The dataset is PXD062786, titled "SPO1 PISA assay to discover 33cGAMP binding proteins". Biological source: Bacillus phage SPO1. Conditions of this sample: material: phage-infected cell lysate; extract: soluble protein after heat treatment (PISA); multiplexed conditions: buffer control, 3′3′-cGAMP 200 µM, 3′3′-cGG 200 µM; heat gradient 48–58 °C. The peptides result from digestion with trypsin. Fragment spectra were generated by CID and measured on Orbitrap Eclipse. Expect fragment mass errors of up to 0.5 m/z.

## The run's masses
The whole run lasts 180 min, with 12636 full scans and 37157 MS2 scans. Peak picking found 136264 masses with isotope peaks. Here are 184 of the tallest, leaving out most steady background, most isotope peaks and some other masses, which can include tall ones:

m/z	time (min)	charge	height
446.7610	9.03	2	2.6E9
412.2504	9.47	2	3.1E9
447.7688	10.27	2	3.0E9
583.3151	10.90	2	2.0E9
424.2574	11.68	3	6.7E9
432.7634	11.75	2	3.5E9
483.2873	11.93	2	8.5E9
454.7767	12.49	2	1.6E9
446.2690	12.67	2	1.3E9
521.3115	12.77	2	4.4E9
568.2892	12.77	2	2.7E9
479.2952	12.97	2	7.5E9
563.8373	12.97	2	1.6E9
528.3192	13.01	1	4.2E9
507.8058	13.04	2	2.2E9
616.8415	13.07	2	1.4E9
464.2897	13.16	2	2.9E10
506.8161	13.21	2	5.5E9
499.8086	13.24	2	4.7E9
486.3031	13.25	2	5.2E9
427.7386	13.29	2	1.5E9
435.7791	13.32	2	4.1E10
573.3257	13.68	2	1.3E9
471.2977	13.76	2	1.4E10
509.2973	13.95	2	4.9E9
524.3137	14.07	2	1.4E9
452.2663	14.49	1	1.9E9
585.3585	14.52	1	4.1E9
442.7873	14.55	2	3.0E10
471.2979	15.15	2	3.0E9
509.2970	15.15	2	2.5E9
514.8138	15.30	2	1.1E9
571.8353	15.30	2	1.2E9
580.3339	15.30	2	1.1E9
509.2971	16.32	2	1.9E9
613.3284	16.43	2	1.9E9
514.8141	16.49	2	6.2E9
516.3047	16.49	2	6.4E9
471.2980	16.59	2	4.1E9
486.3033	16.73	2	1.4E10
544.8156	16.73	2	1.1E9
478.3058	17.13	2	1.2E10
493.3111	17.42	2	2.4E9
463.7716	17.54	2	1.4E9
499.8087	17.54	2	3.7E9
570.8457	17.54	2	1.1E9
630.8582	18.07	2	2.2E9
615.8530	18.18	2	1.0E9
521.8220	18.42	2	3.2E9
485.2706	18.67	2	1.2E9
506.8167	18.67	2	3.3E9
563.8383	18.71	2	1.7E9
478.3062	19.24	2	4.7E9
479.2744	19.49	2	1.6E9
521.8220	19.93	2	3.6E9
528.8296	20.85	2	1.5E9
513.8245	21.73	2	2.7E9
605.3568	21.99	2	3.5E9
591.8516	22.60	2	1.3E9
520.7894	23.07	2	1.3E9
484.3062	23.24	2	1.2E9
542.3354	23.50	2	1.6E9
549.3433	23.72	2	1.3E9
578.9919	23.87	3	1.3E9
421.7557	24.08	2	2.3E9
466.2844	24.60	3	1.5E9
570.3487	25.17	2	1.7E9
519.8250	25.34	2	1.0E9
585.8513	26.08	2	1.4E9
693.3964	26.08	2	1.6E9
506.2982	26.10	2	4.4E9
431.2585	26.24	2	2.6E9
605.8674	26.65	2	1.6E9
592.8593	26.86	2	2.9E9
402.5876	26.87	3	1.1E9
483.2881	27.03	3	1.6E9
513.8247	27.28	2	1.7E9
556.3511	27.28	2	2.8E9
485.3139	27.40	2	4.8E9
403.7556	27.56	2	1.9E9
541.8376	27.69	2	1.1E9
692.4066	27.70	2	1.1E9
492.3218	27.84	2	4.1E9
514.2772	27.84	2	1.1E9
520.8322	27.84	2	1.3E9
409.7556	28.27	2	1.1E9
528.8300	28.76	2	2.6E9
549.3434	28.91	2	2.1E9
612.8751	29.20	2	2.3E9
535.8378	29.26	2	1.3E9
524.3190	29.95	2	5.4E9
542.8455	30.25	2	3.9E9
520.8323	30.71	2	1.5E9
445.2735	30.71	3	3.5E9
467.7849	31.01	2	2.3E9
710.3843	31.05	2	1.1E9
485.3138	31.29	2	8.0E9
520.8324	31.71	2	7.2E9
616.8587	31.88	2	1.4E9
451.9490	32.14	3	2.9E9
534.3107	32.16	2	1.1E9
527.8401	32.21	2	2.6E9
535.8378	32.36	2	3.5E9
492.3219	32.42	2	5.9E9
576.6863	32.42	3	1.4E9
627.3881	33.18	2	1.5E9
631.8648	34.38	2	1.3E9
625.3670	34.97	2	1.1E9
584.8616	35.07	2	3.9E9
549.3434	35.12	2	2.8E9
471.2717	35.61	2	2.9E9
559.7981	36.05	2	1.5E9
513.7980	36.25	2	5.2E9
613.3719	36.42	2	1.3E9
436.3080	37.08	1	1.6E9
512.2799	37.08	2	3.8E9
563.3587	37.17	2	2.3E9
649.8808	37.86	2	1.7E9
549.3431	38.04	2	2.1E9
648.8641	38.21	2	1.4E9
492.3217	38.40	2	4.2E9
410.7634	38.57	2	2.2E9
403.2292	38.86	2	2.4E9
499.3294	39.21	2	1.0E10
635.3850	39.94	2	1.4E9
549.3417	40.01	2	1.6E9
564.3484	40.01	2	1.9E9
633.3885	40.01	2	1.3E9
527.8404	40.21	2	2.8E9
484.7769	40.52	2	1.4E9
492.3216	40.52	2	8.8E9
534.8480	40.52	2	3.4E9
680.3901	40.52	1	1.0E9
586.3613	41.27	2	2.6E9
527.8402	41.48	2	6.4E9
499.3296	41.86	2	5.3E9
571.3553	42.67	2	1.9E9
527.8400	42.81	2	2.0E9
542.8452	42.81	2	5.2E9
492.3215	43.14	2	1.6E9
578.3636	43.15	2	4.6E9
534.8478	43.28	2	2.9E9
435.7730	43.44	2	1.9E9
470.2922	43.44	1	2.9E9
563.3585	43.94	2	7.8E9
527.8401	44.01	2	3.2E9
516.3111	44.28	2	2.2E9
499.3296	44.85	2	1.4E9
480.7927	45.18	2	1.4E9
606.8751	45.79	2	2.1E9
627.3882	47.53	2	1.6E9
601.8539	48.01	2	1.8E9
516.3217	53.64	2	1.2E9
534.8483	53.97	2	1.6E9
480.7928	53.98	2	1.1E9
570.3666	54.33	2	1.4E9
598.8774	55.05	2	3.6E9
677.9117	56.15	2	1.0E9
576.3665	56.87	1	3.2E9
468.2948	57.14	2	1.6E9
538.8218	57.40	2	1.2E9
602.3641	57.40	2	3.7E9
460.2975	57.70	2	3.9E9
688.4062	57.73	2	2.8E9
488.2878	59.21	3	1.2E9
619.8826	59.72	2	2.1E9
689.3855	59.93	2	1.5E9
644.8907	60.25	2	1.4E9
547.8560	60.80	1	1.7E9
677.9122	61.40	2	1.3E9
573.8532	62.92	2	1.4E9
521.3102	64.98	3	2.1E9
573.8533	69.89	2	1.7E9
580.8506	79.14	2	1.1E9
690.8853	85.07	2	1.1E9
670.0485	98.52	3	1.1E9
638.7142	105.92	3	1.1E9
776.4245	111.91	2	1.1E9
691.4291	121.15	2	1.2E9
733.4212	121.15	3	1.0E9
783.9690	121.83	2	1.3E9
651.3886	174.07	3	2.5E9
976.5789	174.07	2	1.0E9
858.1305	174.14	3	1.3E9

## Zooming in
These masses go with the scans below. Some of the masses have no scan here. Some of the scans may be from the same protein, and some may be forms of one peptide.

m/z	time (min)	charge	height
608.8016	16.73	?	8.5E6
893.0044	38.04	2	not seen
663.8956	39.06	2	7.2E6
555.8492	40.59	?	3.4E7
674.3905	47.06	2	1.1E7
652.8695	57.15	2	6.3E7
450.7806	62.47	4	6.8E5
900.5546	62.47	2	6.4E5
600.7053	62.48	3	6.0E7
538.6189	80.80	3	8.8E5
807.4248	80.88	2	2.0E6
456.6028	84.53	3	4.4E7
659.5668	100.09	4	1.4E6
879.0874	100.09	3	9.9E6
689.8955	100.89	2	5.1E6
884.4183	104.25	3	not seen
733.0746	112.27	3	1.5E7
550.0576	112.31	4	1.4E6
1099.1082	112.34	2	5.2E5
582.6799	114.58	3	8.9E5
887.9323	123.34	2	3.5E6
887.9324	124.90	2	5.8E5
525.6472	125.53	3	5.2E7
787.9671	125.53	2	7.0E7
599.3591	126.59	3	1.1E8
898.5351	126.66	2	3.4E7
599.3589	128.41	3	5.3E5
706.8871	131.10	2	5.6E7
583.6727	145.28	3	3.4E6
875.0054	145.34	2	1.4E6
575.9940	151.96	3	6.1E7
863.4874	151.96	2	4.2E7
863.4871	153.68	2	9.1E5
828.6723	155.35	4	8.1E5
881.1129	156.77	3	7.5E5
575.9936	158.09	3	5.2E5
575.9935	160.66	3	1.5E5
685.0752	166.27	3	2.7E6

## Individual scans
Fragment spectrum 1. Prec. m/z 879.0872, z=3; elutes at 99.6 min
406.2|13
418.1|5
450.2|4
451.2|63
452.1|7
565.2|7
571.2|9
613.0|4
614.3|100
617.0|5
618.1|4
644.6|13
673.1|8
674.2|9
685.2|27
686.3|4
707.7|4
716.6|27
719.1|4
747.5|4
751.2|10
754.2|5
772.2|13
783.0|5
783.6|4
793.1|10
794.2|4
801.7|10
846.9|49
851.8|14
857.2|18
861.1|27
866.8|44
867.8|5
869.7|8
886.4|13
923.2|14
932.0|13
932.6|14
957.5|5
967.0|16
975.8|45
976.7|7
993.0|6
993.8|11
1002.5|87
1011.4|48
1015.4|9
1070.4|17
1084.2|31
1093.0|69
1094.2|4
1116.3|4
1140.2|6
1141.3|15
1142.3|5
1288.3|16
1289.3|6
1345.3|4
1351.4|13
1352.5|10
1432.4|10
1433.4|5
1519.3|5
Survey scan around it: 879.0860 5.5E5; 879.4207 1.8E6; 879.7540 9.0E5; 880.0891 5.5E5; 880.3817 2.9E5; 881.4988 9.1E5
Matched peaks:
451.2 → y1+
614.3 → y2+
685.2 → y3+
772.2 → y4+
886.4 → y5+
1015.4 → y6+
1116.3 → y7+
674.2 → y10++
857.2 → y13++
418.1 → b1+
923.2 → b5+
1070.4 → b6+
1141.3 → b7+
571.2 → b7++
1288.3 → b8+
644.6 → b8++
1345.3 → b9+
673.1 → b9++
1432.4 → b10+
716.6 → b10++
1519.3 → b11+
932.6 → b14++
975.8 → b15++
1011.4 → b16++
1093.0 → b17++
754.2 → y4-H2O+
707.7 → b10-H2O++
751.2 → b11-H2O++
801.7 → b12-H2O++
967.0 → b15-H2O++
1002.5 → b16-H2O++
866.8 → b13-H2O++ or b13-NH3++
452.1 → y1+ 13C
686.3 → y3+ 13C
1142.3 → b7+ 13C
1289.3 → b8+ 13C
1433.4 → b10+ 13C
First choice: (tmtpro)-LNM(ox)DEFAM(ox)GSSTENSAYK(tmtpro) (confidence 0.99)

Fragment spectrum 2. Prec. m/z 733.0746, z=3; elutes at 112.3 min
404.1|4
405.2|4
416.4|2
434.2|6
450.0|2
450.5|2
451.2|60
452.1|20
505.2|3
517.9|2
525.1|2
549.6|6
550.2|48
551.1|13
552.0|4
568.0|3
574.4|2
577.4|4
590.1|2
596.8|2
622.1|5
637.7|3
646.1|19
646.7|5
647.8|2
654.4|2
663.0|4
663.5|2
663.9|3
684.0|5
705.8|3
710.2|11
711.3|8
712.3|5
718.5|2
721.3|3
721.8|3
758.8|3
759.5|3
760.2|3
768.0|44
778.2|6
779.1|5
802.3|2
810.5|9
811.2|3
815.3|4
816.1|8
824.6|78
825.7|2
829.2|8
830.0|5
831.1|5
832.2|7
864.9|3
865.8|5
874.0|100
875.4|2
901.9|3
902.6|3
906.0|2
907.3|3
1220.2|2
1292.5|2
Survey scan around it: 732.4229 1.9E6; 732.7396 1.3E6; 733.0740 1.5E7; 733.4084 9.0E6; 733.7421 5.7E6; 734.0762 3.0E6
Matched peaks:
451.2 → y1+
550.2 → y2+
684.0 → y10++
505.2 → b2+
525.1 → b8++
646.1 → b11++
710.2 → b12++
768.0 → b13++
824.6 → b14++
874.0 → b15++
452.1 → y1+ 13C
551.1 → y2+ 13C
First choice: (tmtpro)-EAGLGVAM(ox)GNAQDIVK(tmtpro) (confidence 0.99)

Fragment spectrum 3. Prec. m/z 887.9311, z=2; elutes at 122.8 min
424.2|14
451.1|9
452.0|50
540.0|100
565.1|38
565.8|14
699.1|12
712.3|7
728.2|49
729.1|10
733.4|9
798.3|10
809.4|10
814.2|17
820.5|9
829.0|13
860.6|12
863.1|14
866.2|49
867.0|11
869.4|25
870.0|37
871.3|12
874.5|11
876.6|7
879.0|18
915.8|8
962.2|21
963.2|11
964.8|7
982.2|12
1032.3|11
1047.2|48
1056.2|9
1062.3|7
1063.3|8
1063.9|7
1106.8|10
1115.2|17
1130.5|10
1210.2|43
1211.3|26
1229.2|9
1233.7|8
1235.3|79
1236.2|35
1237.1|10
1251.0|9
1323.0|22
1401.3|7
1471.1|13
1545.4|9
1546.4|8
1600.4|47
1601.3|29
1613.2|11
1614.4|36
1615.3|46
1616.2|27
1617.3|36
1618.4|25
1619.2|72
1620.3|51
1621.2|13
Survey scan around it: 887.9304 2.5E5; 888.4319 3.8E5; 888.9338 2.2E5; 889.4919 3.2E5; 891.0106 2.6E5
Matched peaks:
540.0 → y4+
1047.2 → y9+
1210.2 → y10+
452.0 → b1+
565.1 → b2+
728.2 → b3+
962.2 → b5+
1063.3 → b6+
1235.3 → b8+
1600.4 → b11+
879.0 → prec-H2O++
729.1 → b3+ 13C
963.2 → b5+ 13C
1211.3 → y10+ 13C
1236.2 → b8+ 13C
1601.3 → b11+ 13C
First choice: (tmtpro)-FIYYATGDSYDR (confidence 0.99)

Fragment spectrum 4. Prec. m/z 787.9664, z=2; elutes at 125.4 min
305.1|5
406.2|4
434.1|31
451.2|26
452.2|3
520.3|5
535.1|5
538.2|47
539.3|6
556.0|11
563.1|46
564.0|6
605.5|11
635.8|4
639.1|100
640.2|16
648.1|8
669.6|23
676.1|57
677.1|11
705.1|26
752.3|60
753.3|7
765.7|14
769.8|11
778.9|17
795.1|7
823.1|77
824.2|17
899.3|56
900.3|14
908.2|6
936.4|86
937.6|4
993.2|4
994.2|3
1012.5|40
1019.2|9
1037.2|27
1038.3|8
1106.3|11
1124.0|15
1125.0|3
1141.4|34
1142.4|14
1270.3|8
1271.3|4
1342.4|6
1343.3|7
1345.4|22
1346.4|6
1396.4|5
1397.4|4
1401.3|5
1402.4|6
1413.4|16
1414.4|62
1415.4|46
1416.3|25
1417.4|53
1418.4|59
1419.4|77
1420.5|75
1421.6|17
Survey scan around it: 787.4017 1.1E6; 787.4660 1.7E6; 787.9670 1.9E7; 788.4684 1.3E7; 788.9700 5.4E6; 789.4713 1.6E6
Matched peaks:
451.2 → y1+
538.2 → y2+
639.1 → y3+
752.3 → y4+
899.3 → y5+
1012.5 → y6+
1141.4 → y7+
434.1 → b1+
563.1 → b2+
676.1 → b3+
823.1 → b4+
936.4 → b5+
1037.2 → b6+
520.3 → y2-H2O+
1019.2 → b6-H2O+
1106.3 → b7-H2O+
406.2 → a1+
535.1 → a2+
648.1 → a3+
778.9 → prec-H2O++
452.2 → y1+ 13C
539.3 → y2+ 13C
564.0 → b2+ 13C
640.2 → y3+ 13C
677.1 → b3+ 13C
753.3 → y4+ 13C
824.2 → b4+ 13C
900.3 → y5+ 13C
1038.3 → b6+ 13C
1142.4 → y7+ 13C
First choice: (tmtpro)-EELFITSK(tmtpro) (confidence 0.99)

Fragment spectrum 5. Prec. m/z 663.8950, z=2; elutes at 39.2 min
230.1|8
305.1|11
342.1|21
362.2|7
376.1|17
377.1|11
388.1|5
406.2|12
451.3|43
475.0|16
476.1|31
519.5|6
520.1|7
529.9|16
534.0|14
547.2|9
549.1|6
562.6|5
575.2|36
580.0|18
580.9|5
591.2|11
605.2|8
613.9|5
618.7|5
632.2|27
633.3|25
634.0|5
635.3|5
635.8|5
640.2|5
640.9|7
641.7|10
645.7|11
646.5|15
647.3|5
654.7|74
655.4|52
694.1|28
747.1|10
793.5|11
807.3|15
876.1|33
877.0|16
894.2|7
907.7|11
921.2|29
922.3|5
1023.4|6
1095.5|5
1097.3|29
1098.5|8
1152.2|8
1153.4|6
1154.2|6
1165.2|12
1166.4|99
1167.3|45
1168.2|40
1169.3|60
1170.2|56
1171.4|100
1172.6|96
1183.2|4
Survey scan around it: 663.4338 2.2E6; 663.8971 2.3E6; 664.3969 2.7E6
Matched peaks: none
First choice: unassigned

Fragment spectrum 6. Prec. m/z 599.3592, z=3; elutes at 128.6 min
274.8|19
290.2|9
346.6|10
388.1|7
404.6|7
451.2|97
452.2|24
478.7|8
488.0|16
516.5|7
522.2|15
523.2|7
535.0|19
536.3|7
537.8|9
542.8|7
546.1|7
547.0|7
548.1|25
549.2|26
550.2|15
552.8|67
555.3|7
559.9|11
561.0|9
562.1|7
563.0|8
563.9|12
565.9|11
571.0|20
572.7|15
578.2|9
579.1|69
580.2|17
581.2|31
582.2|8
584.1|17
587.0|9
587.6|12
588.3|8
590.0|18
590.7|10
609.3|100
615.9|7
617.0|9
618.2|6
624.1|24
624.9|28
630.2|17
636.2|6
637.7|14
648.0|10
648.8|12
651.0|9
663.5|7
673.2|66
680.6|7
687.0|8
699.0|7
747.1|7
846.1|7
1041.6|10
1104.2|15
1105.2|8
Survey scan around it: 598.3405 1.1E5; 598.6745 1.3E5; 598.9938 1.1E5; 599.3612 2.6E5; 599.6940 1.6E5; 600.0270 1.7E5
Matched peaks:
451.2 → y1+
579.1 → y2+
290.2 → y2++
346.6 → y3++
584.1 → y7++
630.2 → b3+
846.1 → b5+
488.0 → b6++
1104.2 → b7+
552.8 → b7++
609.3 → b8++
673.2 → b9++
452.2 → y1+ 13C
580.2 → y2+ 13C
1105.2 → b7+ 13C
First choice: (tmtpro)-VLISEEEIQK(tmtpro) (confidence 0.99)

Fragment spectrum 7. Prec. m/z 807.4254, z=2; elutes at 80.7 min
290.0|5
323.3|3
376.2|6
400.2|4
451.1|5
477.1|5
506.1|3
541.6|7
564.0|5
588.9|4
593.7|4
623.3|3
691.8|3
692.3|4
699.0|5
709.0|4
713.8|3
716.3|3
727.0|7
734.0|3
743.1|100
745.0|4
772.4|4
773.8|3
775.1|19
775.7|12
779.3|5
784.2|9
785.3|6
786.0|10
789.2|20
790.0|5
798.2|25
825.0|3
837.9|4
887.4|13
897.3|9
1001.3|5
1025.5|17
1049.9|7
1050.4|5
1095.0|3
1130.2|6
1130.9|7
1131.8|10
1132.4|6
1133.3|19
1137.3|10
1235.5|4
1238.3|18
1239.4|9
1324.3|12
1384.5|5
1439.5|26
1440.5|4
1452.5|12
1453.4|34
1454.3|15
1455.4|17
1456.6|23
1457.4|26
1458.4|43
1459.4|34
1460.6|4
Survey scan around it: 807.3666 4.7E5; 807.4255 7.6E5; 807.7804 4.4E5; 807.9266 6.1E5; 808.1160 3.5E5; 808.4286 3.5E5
Matched peaks:
290.0 → y2+
588.9 → y5+
887.4 → y8+
1050.4 → y9+
1137.3 → y10+
1238.3 → y11+
376.2 → b1+
477.1 → b2+
564.0 → b3+
727.0 → b4+
784.2 → b5+
897.3 → b6+
1025.5 → b7+
1324.3 → b10+
1439.5 → b11+
798.2 → prec-H2O++
785.3 → b5+ 13C
1239.4 → y11+ 13C
1440.5 → b11+ 13C
First choice: (tmtpro)-ATSYGIQGIEDR (confidence 0.99)

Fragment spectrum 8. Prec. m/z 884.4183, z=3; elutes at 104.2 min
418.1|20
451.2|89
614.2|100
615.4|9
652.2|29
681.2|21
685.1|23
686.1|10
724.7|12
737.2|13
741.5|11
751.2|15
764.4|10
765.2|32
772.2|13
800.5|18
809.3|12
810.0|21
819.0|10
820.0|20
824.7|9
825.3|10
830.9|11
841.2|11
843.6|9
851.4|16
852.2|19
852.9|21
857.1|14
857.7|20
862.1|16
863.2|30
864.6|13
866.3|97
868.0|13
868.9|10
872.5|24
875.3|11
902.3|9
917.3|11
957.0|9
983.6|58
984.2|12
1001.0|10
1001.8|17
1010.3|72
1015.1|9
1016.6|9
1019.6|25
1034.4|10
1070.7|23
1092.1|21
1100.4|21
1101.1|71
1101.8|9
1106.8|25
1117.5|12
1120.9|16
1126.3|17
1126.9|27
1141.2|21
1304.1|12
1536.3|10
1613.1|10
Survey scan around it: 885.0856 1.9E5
Relative to scan 1, the neutral mass is about 15.99 Da heavier. Shared peaks include that scan's b1+, b7+, y1+, y2+, y3+ and y4+. Shifted by that mass, divided by the ion's charge: scan 1's b9++ to 681.2, b10++ to 724.7, b15++ to 983.6, b16++ to 1019.6, b17++ to 1101.1.
Matched peaks:
451.2 → y1+
614.2 → y2+
685.1 → y3+
772.2 → y4+
1117.5 → y17++
418.1 → b1+
1141.2 → b7+
681.2 → b9++
724.7 → b10++
819.0 → b12++
983.6 → b15++
1019.6 → b16++
1101.1 → b17++
1010.3 → b16-H2O++
686.1 → y3+ 13C
First choice: (tmtpro)-LNM(ox)DEFAM(diox)GSSTENSAYK(tmtpro) (confidence 0.85)

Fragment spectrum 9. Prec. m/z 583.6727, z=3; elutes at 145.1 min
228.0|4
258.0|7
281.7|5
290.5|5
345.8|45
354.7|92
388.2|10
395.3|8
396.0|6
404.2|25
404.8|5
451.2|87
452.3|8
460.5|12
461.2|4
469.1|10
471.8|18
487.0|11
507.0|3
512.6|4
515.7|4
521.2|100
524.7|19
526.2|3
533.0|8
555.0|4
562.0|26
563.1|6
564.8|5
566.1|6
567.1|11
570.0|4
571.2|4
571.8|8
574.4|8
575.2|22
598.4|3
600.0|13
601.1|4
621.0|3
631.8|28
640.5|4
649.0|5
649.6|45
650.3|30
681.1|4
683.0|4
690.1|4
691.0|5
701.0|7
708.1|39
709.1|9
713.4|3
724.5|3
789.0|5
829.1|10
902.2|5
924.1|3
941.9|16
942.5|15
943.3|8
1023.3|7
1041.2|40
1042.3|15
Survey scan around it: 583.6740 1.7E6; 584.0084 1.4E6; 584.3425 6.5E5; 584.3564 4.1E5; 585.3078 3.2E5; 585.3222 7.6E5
Matched peaks:
451.2 → y1+
708.1 → y3+
354.7 → y3++
404.2 → y4++
460.5 → y5++
524.7 → y6++
575.2 → y7++
631.8 → y8++
789.0 → y12++
388.2 → b5+
487.0 → b6+
600.0 → b7+
701.0 → b8+
829.1 → b9+
942.5 → b10+
471.8 → b10++
1041.2 → b11+
521.2 → b11++
649.6 → b13++
562.0 → y2-H2O+
690.1 → y3-H2O+
469.1 → b6-H2O+
452.3 → y1+ 13C
601.1 → b7+ 13C
709.1 → y3+ 13C
1042.3 → b11+ 13C
First choice: TAGASVLTQLVQEK(tmtpro) (confidence 0.99)

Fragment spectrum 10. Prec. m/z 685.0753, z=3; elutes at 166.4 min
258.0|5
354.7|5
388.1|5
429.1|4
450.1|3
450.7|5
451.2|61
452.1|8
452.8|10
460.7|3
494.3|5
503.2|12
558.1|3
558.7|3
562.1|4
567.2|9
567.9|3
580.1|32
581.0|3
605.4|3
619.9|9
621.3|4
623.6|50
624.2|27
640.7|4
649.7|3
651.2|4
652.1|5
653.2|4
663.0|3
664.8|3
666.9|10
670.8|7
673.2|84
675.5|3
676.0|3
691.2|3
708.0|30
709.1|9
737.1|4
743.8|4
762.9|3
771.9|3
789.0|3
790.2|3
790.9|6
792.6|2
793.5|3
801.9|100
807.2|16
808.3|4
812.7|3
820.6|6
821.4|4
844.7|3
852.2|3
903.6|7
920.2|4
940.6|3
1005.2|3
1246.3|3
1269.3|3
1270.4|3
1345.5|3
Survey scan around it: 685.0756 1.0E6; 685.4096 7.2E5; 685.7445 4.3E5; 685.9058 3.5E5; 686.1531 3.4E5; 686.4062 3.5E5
Compared with scan 9, this peptide measures about 304.21 Da heavier. Recurring here: that scan's y1+ and y3+. Shifted by that mass, divided by the ion's charge: that scan's b10++ to 623.6, b11+ to 1345.5, b11++ to 673.2, b13++ to 801.9.
Matched peaks:
451.2 → y1+
580.1 → y2+
708.0 → y3+
807.2 → y4+
920.2 → y5+
452.8 → b7++
503.2 → b8++
567.2 → b9++
623.6 → b10++
1345.5 → b11+
673.2 → b11++
801.9 → b13++
562.1 → y2-H2O+
691.2 → y3-NH3+
452.1 → y1+ 13C
581.0 → y2+ 13C
709.1 → y3+ 13C
808.3 → y4+ 13C
First choice: (tmtpro)-TAGASVLTQLVQEK(tmtpro) (confidence 0.99)

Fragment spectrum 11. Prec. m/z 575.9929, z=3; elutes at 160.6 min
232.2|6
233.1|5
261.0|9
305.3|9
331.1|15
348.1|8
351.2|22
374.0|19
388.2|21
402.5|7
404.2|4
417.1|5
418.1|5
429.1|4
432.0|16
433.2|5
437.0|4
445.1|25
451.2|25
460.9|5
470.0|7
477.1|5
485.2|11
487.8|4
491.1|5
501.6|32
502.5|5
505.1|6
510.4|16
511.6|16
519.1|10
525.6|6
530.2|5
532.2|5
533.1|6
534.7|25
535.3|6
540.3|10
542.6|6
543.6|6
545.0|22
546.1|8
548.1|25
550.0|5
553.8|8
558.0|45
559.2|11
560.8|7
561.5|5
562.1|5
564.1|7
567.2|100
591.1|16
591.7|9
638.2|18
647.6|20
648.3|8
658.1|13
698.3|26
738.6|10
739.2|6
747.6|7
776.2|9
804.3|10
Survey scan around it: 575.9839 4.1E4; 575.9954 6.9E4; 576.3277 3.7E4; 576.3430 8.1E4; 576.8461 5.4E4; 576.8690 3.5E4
Matched peaks:
331.1 → y3+
432.0 → y4+
545.0 → y5+
658.1 → y6+
553.8 → y10++
505.1 → b2+
485.2 → b6++
534.7 → b7++
591.1 → b8++
647.6 → b9++
698.3 → b10++
776.2 → b12++
477.1 → a2+
433.2 → y4+ 13C
546.1 → y5+ 13C
First choice: (tmtpro)-TVDADYVLITVGR (confidence 0.90)

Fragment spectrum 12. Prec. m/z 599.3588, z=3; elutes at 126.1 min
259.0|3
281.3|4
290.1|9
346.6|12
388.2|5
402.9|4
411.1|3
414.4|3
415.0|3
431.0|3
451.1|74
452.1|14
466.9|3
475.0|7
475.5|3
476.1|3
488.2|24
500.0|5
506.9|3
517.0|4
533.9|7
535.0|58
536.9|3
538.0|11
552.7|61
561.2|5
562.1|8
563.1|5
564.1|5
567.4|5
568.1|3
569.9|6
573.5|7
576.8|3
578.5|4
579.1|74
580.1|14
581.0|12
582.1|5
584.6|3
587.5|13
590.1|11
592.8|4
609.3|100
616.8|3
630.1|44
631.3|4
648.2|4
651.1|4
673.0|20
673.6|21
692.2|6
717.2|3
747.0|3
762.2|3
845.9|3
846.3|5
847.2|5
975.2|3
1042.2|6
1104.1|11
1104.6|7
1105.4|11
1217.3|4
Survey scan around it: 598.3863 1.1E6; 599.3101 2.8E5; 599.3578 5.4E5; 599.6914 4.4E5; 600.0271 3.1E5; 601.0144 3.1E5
Same precursor as scan 6, but 2 min earlier. Shared peaks include scan 6's b7+, b7++, b8++, b9++, y1+, y2+, y2++ and y3++.
Matched peaks:
451.1 → y1+
579.1 → y2+
290.1 → y2++
692.2 → y3+
346.6 → y3++
475.5 → y5++
517.0 → b2+
630.1 → b3+
717.2 → b4+
846.3 → b5+
975.2 → b6+
488.2 → b6++
1104.1 → b7+
552.7 → b7++
1217.3 → b8+
609.3 → b8++
673.6 → b9++
561.2 → y2-H2O+
562.1 → y2-NH3+
452.1 → y1+ 13C
580.1 → y2+ 13C
631.3 → b3+ 13C
First choice: (tmtpro)-VLISEEEIQK(tmtpro) (confidence 0.99)

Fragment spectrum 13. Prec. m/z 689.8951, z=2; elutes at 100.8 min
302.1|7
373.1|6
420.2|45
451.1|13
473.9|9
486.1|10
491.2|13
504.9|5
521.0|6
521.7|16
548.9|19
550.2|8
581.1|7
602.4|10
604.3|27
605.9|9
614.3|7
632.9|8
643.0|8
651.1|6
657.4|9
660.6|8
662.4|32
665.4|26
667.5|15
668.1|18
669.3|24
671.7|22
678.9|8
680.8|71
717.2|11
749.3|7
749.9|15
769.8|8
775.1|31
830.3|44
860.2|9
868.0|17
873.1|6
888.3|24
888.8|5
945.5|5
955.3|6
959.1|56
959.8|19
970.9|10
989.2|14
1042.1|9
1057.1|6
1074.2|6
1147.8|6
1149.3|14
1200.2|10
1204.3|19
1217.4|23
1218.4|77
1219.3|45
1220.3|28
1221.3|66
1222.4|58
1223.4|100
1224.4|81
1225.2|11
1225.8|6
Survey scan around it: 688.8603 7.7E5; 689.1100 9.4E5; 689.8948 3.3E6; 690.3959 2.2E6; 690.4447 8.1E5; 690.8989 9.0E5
Matched peaks:
491.2 → y5+
604.3 → y6+
717.2 → y7+
830.3 → y8+
959.1 → y9+
420.2 → b1+
548.9 → b2+
662.4 → b3+
775.1 → b4+
888.3 → b5+
989.2 → b6+
1204.3 → b9+
302.1 → y3-NH3+
373.1 → y4-NH3+
521.0 → a2+
680.8 → prec-H2O++
First choice: (tmtpro)-DELLLTAGSR (confidence 0.99)

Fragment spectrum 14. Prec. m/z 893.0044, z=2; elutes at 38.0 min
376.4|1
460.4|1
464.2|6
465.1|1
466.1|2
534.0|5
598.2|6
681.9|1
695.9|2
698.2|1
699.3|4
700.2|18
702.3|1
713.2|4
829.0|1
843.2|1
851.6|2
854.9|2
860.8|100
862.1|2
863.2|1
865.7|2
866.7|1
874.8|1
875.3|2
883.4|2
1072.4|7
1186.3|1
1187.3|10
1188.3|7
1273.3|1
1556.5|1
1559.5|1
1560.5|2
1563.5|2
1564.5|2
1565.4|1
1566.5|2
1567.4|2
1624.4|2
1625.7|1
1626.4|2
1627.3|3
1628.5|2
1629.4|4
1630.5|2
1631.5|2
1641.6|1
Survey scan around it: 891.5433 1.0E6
Matched peaks:
598.2 → y2+
713.2 → y3+
1072.4 → b4+
1187.3 → b5+
1188.3 → b5+ 13C
First choice: (tmtpro)-GK(tmtpro)YDDM(ox)K(tmtpro) (confidence 0.80)

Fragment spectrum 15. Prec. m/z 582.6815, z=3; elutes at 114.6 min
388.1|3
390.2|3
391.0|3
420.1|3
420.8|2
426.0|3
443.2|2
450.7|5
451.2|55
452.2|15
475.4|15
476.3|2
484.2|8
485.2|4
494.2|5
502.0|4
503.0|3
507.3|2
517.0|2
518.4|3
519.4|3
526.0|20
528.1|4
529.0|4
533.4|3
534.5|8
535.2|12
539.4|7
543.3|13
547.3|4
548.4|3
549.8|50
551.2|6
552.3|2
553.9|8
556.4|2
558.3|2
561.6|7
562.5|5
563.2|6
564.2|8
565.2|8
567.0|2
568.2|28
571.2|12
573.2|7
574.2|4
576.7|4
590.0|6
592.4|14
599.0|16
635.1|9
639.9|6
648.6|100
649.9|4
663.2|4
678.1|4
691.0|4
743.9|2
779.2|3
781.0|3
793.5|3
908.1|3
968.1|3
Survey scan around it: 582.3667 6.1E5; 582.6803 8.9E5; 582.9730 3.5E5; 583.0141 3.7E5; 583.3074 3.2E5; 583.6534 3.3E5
Matched peaks:
451.2 → y1+
535.2 → b7++
599.0 → b8++
648.6 → b9++
475.4 → b6-H2O++
526.0 → b7-H2O++
452.2 → y1+ 13C
First choice: (tmtpro)-EYAISVTQVK(tmtpro) (confidence 0.85)

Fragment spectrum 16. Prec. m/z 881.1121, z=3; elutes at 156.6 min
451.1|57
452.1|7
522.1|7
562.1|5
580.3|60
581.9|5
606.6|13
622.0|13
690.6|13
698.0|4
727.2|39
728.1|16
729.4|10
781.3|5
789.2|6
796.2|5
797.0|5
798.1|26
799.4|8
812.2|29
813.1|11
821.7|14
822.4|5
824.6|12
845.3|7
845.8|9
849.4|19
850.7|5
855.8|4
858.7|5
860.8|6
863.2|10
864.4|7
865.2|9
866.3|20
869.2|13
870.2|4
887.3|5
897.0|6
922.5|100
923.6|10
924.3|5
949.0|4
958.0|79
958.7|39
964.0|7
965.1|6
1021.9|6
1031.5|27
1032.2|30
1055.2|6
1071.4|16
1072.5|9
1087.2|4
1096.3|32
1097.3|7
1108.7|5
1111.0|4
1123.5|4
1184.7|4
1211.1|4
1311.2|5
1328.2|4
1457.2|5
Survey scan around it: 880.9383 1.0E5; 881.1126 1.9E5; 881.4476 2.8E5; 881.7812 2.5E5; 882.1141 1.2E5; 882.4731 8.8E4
Matched peaks:
451.1 → y1+
580.3 → y2+
727.2 → y3+
798.1 → y4+
869.2 → y5+
622.0 → b2+
865.2 → b4+
922.5 → b13++
958.0 → b14++
1031.5 → b15++
1096.3 → b16++
562.1 → y2-H2O+
452.1 → y1+ 13C
728.1 → y3+ 13C
870.2 → y5+ 13C
First choice: (tmtpro)-VW(diox)NEDQGYETTLAAFEK(tmtpro) (confidence 0.85)

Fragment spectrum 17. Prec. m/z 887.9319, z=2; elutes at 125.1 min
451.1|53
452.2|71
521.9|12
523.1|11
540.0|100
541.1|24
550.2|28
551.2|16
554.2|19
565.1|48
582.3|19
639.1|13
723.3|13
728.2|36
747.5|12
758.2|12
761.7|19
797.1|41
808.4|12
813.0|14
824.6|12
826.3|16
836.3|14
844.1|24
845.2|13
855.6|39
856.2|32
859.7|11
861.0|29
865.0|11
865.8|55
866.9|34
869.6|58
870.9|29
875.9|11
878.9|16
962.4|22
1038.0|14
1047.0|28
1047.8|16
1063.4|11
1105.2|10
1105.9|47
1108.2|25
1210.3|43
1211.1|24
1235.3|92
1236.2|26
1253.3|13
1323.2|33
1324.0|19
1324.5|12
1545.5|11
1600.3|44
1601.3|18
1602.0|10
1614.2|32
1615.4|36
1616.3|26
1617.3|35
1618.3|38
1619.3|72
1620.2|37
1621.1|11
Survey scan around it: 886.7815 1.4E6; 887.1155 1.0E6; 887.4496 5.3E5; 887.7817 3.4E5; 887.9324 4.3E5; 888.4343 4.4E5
The same precursor as scan 3, but 2 min later. Shared peaks include scan 3's b3+, b5+, b6+, b8+, b11+, y4+, y9+ and y10+.
Matched peaks:
540.0 → y4+
813.0 → y7+
1047.0 → y9+
1210.3 → y10+
1323.2 → y11+
452.2 → b1+
565.1 → b2+
728.2 → b3+
962.4 → b5+
1063.4 → b6+
1235.3 → b8+
1600.3 → b11+
521.9 → y4-H2O+
878.9 → prec-H2O++
541.1 → y4+ 13C
1047.8 → y9+ 13C
1211.1 → y10+ 13C
1236.2 → b8+ 13C
1324.0 → y11+ 13C
1601.3 → b11+ 13C
First choice: (tmtpro)-FIYYATGDSYDR (confidence 0.99)

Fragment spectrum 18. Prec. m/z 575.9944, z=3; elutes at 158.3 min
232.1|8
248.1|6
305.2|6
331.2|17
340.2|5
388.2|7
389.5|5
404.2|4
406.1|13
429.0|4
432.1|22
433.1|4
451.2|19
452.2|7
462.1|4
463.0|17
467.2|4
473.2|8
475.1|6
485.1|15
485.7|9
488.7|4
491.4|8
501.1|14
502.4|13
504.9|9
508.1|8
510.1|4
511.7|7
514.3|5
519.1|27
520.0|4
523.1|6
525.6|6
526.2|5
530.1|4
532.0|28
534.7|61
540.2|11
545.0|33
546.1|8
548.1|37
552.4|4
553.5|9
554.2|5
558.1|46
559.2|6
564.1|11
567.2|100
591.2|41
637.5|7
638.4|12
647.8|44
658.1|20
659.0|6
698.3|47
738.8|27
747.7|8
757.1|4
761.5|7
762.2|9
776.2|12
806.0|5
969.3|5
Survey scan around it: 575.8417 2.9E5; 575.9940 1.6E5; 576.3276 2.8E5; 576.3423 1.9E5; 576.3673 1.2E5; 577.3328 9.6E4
Same precursor as scan 11, but 2 min earlier. Shared peaks include scan 11's b8++, b9++, b10++, b12++, y3+, y4+, y5+ and y6+.
Matched peaks:
232.1 → y2+
331.2 → y3+
432.1 → y4+
545.0 → y5+
658.1 → y6+
406.1 → b1+
969.3 → b6+
485.1 → b6++
534.7 → b7++
591.2 → b8++
647.8 → b9++
698.3 → b10++
776.2 → b12++
738.8 → b11-H2O++
433.1 → y4+ 13C
546.1 → y5+ 13C
659.0 → y6+ 13C
First choice: (tmtpro)-TVDADYVLITVGR (confidence 0.90)

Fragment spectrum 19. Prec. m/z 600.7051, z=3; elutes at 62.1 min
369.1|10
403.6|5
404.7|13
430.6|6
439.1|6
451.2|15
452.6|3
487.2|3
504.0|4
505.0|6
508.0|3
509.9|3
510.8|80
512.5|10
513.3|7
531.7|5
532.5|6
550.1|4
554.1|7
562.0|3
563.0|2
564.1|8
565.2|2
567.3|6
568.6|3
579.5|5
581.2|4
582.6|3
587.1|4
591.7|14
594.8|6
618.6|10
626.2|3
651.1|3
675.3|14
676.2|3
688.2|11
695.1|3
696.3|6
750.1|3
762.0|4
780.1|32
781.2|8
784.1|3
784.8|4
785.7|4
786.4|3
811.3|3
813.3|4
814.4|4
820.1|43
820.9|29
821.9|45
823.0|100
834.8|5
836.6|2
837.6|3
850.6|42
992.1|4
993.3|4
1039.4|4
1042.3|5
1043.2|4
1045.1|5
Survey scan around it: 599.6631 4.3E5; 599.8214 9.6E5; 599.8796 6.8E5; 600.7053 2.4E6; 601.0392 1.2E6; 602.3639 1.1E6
Matched peaks:
451.2 → y1+
564.1 → y2+
780.1 → y4+
369.1 → b1++
404.7 → b2++
510.8 → b4++
618.6 → b6++
675.3 → b7++
565.2 → y2+ 13C
781.2 → y4+ 13C
First choice: (tmtpro)-K(tmtpro)APDSEIK(tmtpro) (confidence 0.95)

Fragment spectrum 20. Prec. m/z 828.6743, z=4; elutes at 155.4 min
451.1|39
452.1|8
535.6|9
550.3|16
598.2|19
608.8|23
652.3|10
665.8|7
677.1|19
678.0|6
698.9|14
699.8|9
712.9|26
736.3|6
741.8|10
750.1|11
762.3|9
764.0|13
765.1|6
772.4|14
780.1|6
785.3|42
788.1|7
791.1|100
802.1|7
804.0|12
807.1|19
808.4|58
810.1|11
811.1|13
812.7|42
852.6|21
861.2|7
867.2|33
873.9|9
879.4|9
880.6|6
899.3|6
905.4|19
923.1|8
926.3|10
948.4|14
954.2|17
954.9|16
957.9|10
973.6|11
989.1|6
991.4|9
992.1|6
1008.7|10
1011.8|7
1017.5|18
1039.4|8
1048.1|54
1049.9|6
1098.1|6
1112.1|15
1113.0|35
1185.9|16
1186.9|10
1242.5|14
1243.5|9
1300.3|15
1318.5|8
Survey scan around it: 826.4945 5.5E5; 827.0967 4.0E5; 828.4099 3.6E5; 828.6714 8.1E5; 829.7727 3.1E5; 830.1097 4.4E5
Matched peaks:
451.1 → y1+
598.2 → y2+
665.8 → y8++
1098.1 → y16++
991.4 → b16++
1048.1 → b17++
1113.0 → b18++
1185.9 → b19++
1242.5 → b20++
1300.3 → b21++
764.0 → b12-H2O++ or y17-H2O+++
452.1 → y1+ 13C
First choice: (tmtpro)-ANEQGVTLVINTDAHNIEM(ox)LDDM(ox)K(tmtpro) (confidence 0.99)

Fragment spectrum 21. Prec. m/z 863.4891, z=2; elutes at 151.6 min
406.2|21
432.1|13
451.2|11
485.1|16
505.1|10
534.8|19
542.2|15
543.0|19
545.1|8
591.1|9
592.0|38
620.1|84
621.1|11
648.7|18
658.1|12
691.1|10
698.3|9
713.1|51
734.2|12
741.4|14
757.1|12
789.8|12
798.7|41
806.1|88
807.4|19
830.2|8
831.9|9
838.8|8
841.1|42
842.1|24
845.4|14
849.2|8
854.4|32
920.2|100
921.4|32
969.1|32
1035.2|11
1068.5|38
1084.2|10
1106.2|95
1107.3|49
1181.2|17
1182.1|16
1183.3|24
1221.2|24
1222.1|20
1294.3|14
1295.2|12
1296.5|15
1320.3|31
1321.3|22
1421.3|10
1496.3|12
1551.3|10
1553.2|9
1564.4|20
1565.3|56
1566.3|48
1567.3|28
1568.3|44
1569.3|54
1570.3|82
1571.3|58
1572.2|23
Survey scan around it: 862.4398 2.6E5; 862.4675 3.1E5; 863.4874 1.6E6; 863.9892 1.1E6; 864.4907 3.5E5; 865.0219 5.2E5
The same neutral mass as scan 18, in a different charge state, but 7 min earlier. Shared peaks include that scan's b1+, b6+, y4+, y5+ and y6+.
Matched peaks:
432.1 → y4+
545.1 → y5+
658.1 → y6+
757.1 → y7+
920.2 → y8+
1035.2 → y9+
1106.2 → y10+
1221.2 → y11+
1320.3 → y12+
406.2 → b1+
505.1 → b2+
620.1 → b3+
691.1 → b4+
806.1 → b5+
969.1 → b6+
1181.2 → b8+
1294.3 → b9+
592.0 → a3+
854.4 → prec-H2O++
621.1 → b3+ 13C
921.4 → y8+ 13C
1107.3 → y10+ 13C
1222.1 → y11+ 13C
1295.2 → b9+ 13C
1321.3 → y12+ 13C
First choice: (tmtpro)-TVDADYVLITVGR (confidence 0.99)

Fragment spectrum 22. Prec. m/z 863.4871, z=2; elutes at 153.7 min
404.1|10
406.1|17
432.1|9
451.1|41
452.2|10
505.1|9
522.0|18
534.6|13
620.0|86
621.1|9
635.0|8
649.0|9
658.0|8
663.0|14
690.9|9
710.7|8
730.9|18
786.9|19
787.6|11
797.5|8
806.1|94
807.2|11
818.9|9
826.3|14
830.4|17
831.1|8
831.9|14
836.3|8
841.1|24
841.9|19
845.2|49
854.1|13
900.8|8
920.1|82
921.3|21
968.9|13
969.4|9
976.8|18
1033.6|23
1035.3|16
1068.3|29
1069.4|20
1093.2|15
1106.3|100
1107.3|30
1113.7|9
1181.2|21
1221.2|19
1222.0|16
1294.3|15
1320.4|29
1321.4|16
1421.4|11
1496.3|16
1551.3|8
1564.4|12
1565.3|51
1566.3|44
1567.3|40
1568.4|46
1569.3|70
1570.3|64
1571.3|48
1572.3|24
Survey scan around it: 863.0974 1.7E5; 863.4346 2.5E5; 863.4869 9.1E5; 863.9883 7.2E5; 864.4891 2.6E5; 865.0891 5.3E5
Same neutral mass as scan 11, at another charge, but 7 min earlier. Shared peaks include that scan's b2+, y4+ and y6+.
Matched peaks:
432.1 → y4+
658.0 → y6+
920.1 → y8+
1035.3 → y9+
1106.3 → y10+
1221.2 → y11+
1320.4 → y12+
505.1 → b2+
620.0 → b3+
806.1 → b5+
1068.3 → b7+
1181.2 → b8+
1294.3 → b9+
854.1 → prec-H2O++
621.1 → b3+ 13C
807.2 → b5+ 13C
921.3 → y8+ 13C
1069.4 → b7+ 13C
1107.3 → y10+ 13C
1222.0 → y11+ 13C
1321.4 → y12+ 13C
First choice: (tmtpro)-TVDADYVLITVGR (confidence 0.99)

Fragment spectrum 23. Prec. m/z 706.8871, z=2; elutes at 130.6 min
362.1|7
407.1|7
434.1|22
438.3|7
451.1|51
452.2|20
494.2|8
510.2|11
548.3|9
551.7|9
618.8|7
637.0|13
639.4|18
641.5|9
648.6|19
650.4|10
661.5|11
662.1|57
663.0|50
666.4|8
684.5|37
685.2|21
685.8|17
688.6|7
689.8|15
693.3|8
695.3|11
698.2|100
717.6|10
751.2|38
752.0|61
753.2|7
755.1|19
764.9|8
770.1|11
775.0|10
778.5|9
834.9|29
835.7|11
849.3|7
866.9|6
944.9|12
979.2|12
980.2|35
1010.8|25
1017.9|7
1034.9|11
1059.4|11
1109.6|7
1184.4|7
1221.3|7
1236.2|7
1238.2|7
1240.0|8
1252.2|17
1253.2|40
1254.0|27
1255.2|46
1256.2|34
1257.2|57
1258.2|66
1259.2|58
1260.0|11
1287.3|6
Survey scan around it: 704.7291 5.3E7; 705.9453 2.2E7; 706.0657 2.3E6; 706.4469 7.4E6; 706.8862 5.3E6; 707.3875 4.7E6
Matched peaks:
751.2 → y7+
979.2 → y9+
434.1 → b1+
662.1 → b3+
362.1 → y3-NH3+
849.3 → y8-NH3+
698.2 → prec-H2O++
First choice: (tmtpro)-EIDLTSAFGR (confidence 0.90)

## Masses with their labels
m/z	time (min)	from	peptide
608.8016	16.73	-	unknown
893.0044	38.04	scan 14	(tmtpro)-GK(tmtpro)YDDM(ox)K(tmtpro) (uncertain)
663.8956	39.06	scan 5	unknown
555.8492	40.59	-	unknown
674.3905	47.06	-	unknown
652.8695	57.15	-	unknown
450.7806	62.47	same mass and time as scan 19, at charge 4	(tmtpro)-K(tmtpro)APDSEIK(tmtpro)
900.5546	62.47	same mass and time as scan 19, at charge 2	(tmtpro)-K(tmtpro)APDSEIK(tmtpro)
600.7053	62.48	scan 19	(tmtpro)-K(tmtpro)APDSEIK(tmtpro)
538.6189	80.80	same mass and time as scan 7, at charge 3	(tmtpro)-ATSYGIQGIEDR
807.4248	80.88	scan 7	(tmtpro)-ATSYGIQGIEDR
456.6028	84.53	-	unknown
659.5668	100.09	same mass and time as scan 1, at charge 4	(tmtpro)-LNM(ox)DEFAM(ox)GSSTENSAYK(tmtpro)
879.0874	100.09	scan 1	(tmtpro)-LNM(ox)DEFAM(ox)GSSTENSAYK(tmtpro)
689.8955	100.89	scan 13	(tmtpro)-DELLLTAGSR
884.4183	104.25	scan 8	(tmtpro)-LNM(ox)DEFAM(diox)GSSTENSAYK(tmtpro)
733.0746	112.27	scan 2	(tmtpro)-EAGLGVAM(ox)GNAQDIVK(tmtpro)
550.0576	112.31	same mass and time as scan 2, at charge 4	(tmtpro)-EAGLGVAM(ox)GNAQDIVK(tmtpro)
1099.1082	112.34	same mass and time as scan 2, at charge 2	(tmtpro)-EAGLGVAM(ox)GNAQDIVK(tmtpro)
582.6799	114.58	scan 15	(tmtpro)-EYAISVTQVK(tmtpro)
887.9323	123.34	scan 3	(tmtpro)-FIYYATGDSYDR
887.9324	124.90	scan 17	(tmtpro)-FIYYATGDSYDR
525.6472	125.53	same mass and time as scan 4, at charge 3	(tmtpro)-EELFITSK(tmtpro)
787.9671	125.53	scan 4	(tmtpro)-EELFITSK(tmtpro)
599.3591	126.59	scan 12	(tmtpro)-VLISEEEIQK(tmtpro)
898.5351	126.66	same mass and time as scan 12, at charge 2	(tmtpro)-VLISEEEIQK(tmtpro)
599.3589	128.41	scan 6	(tmtpro)-VLISEEEIQK(tmtpro)
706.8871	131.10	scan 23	(tmtpro)-EIDLTSAFGR
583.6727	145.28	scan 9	TAGASVLTQLVQEK(tmtpro)
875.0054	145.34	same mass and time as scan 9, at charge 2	TAGASVLTQLVQEK(tmtpro)
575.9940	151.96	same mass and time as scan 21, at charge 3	(tmtpro)-TVDADYVLITVGR
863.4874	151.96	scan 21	(tmtpro)-TVDADYVLITVGR
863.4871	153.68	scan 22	(tmtpro)-TVDADYVLITVGR
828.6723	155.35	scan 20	(tmtpro)-ANEQGVTLVINTDAHNIEM(ox)LDDM(ox)K(tmtpro)
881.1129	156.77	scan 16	(tmtpro)-VW(diox)NEDQGYETTLAAFEK(tmtpro)
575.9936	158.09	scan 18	(tmtpro)-TVDADYVLITVGR
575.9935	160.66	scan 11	(tmtpro)-TVDADYVLITVGR
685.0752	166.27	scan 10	(tmtpro)-TAGASVLTQLVQEK(tmtpro)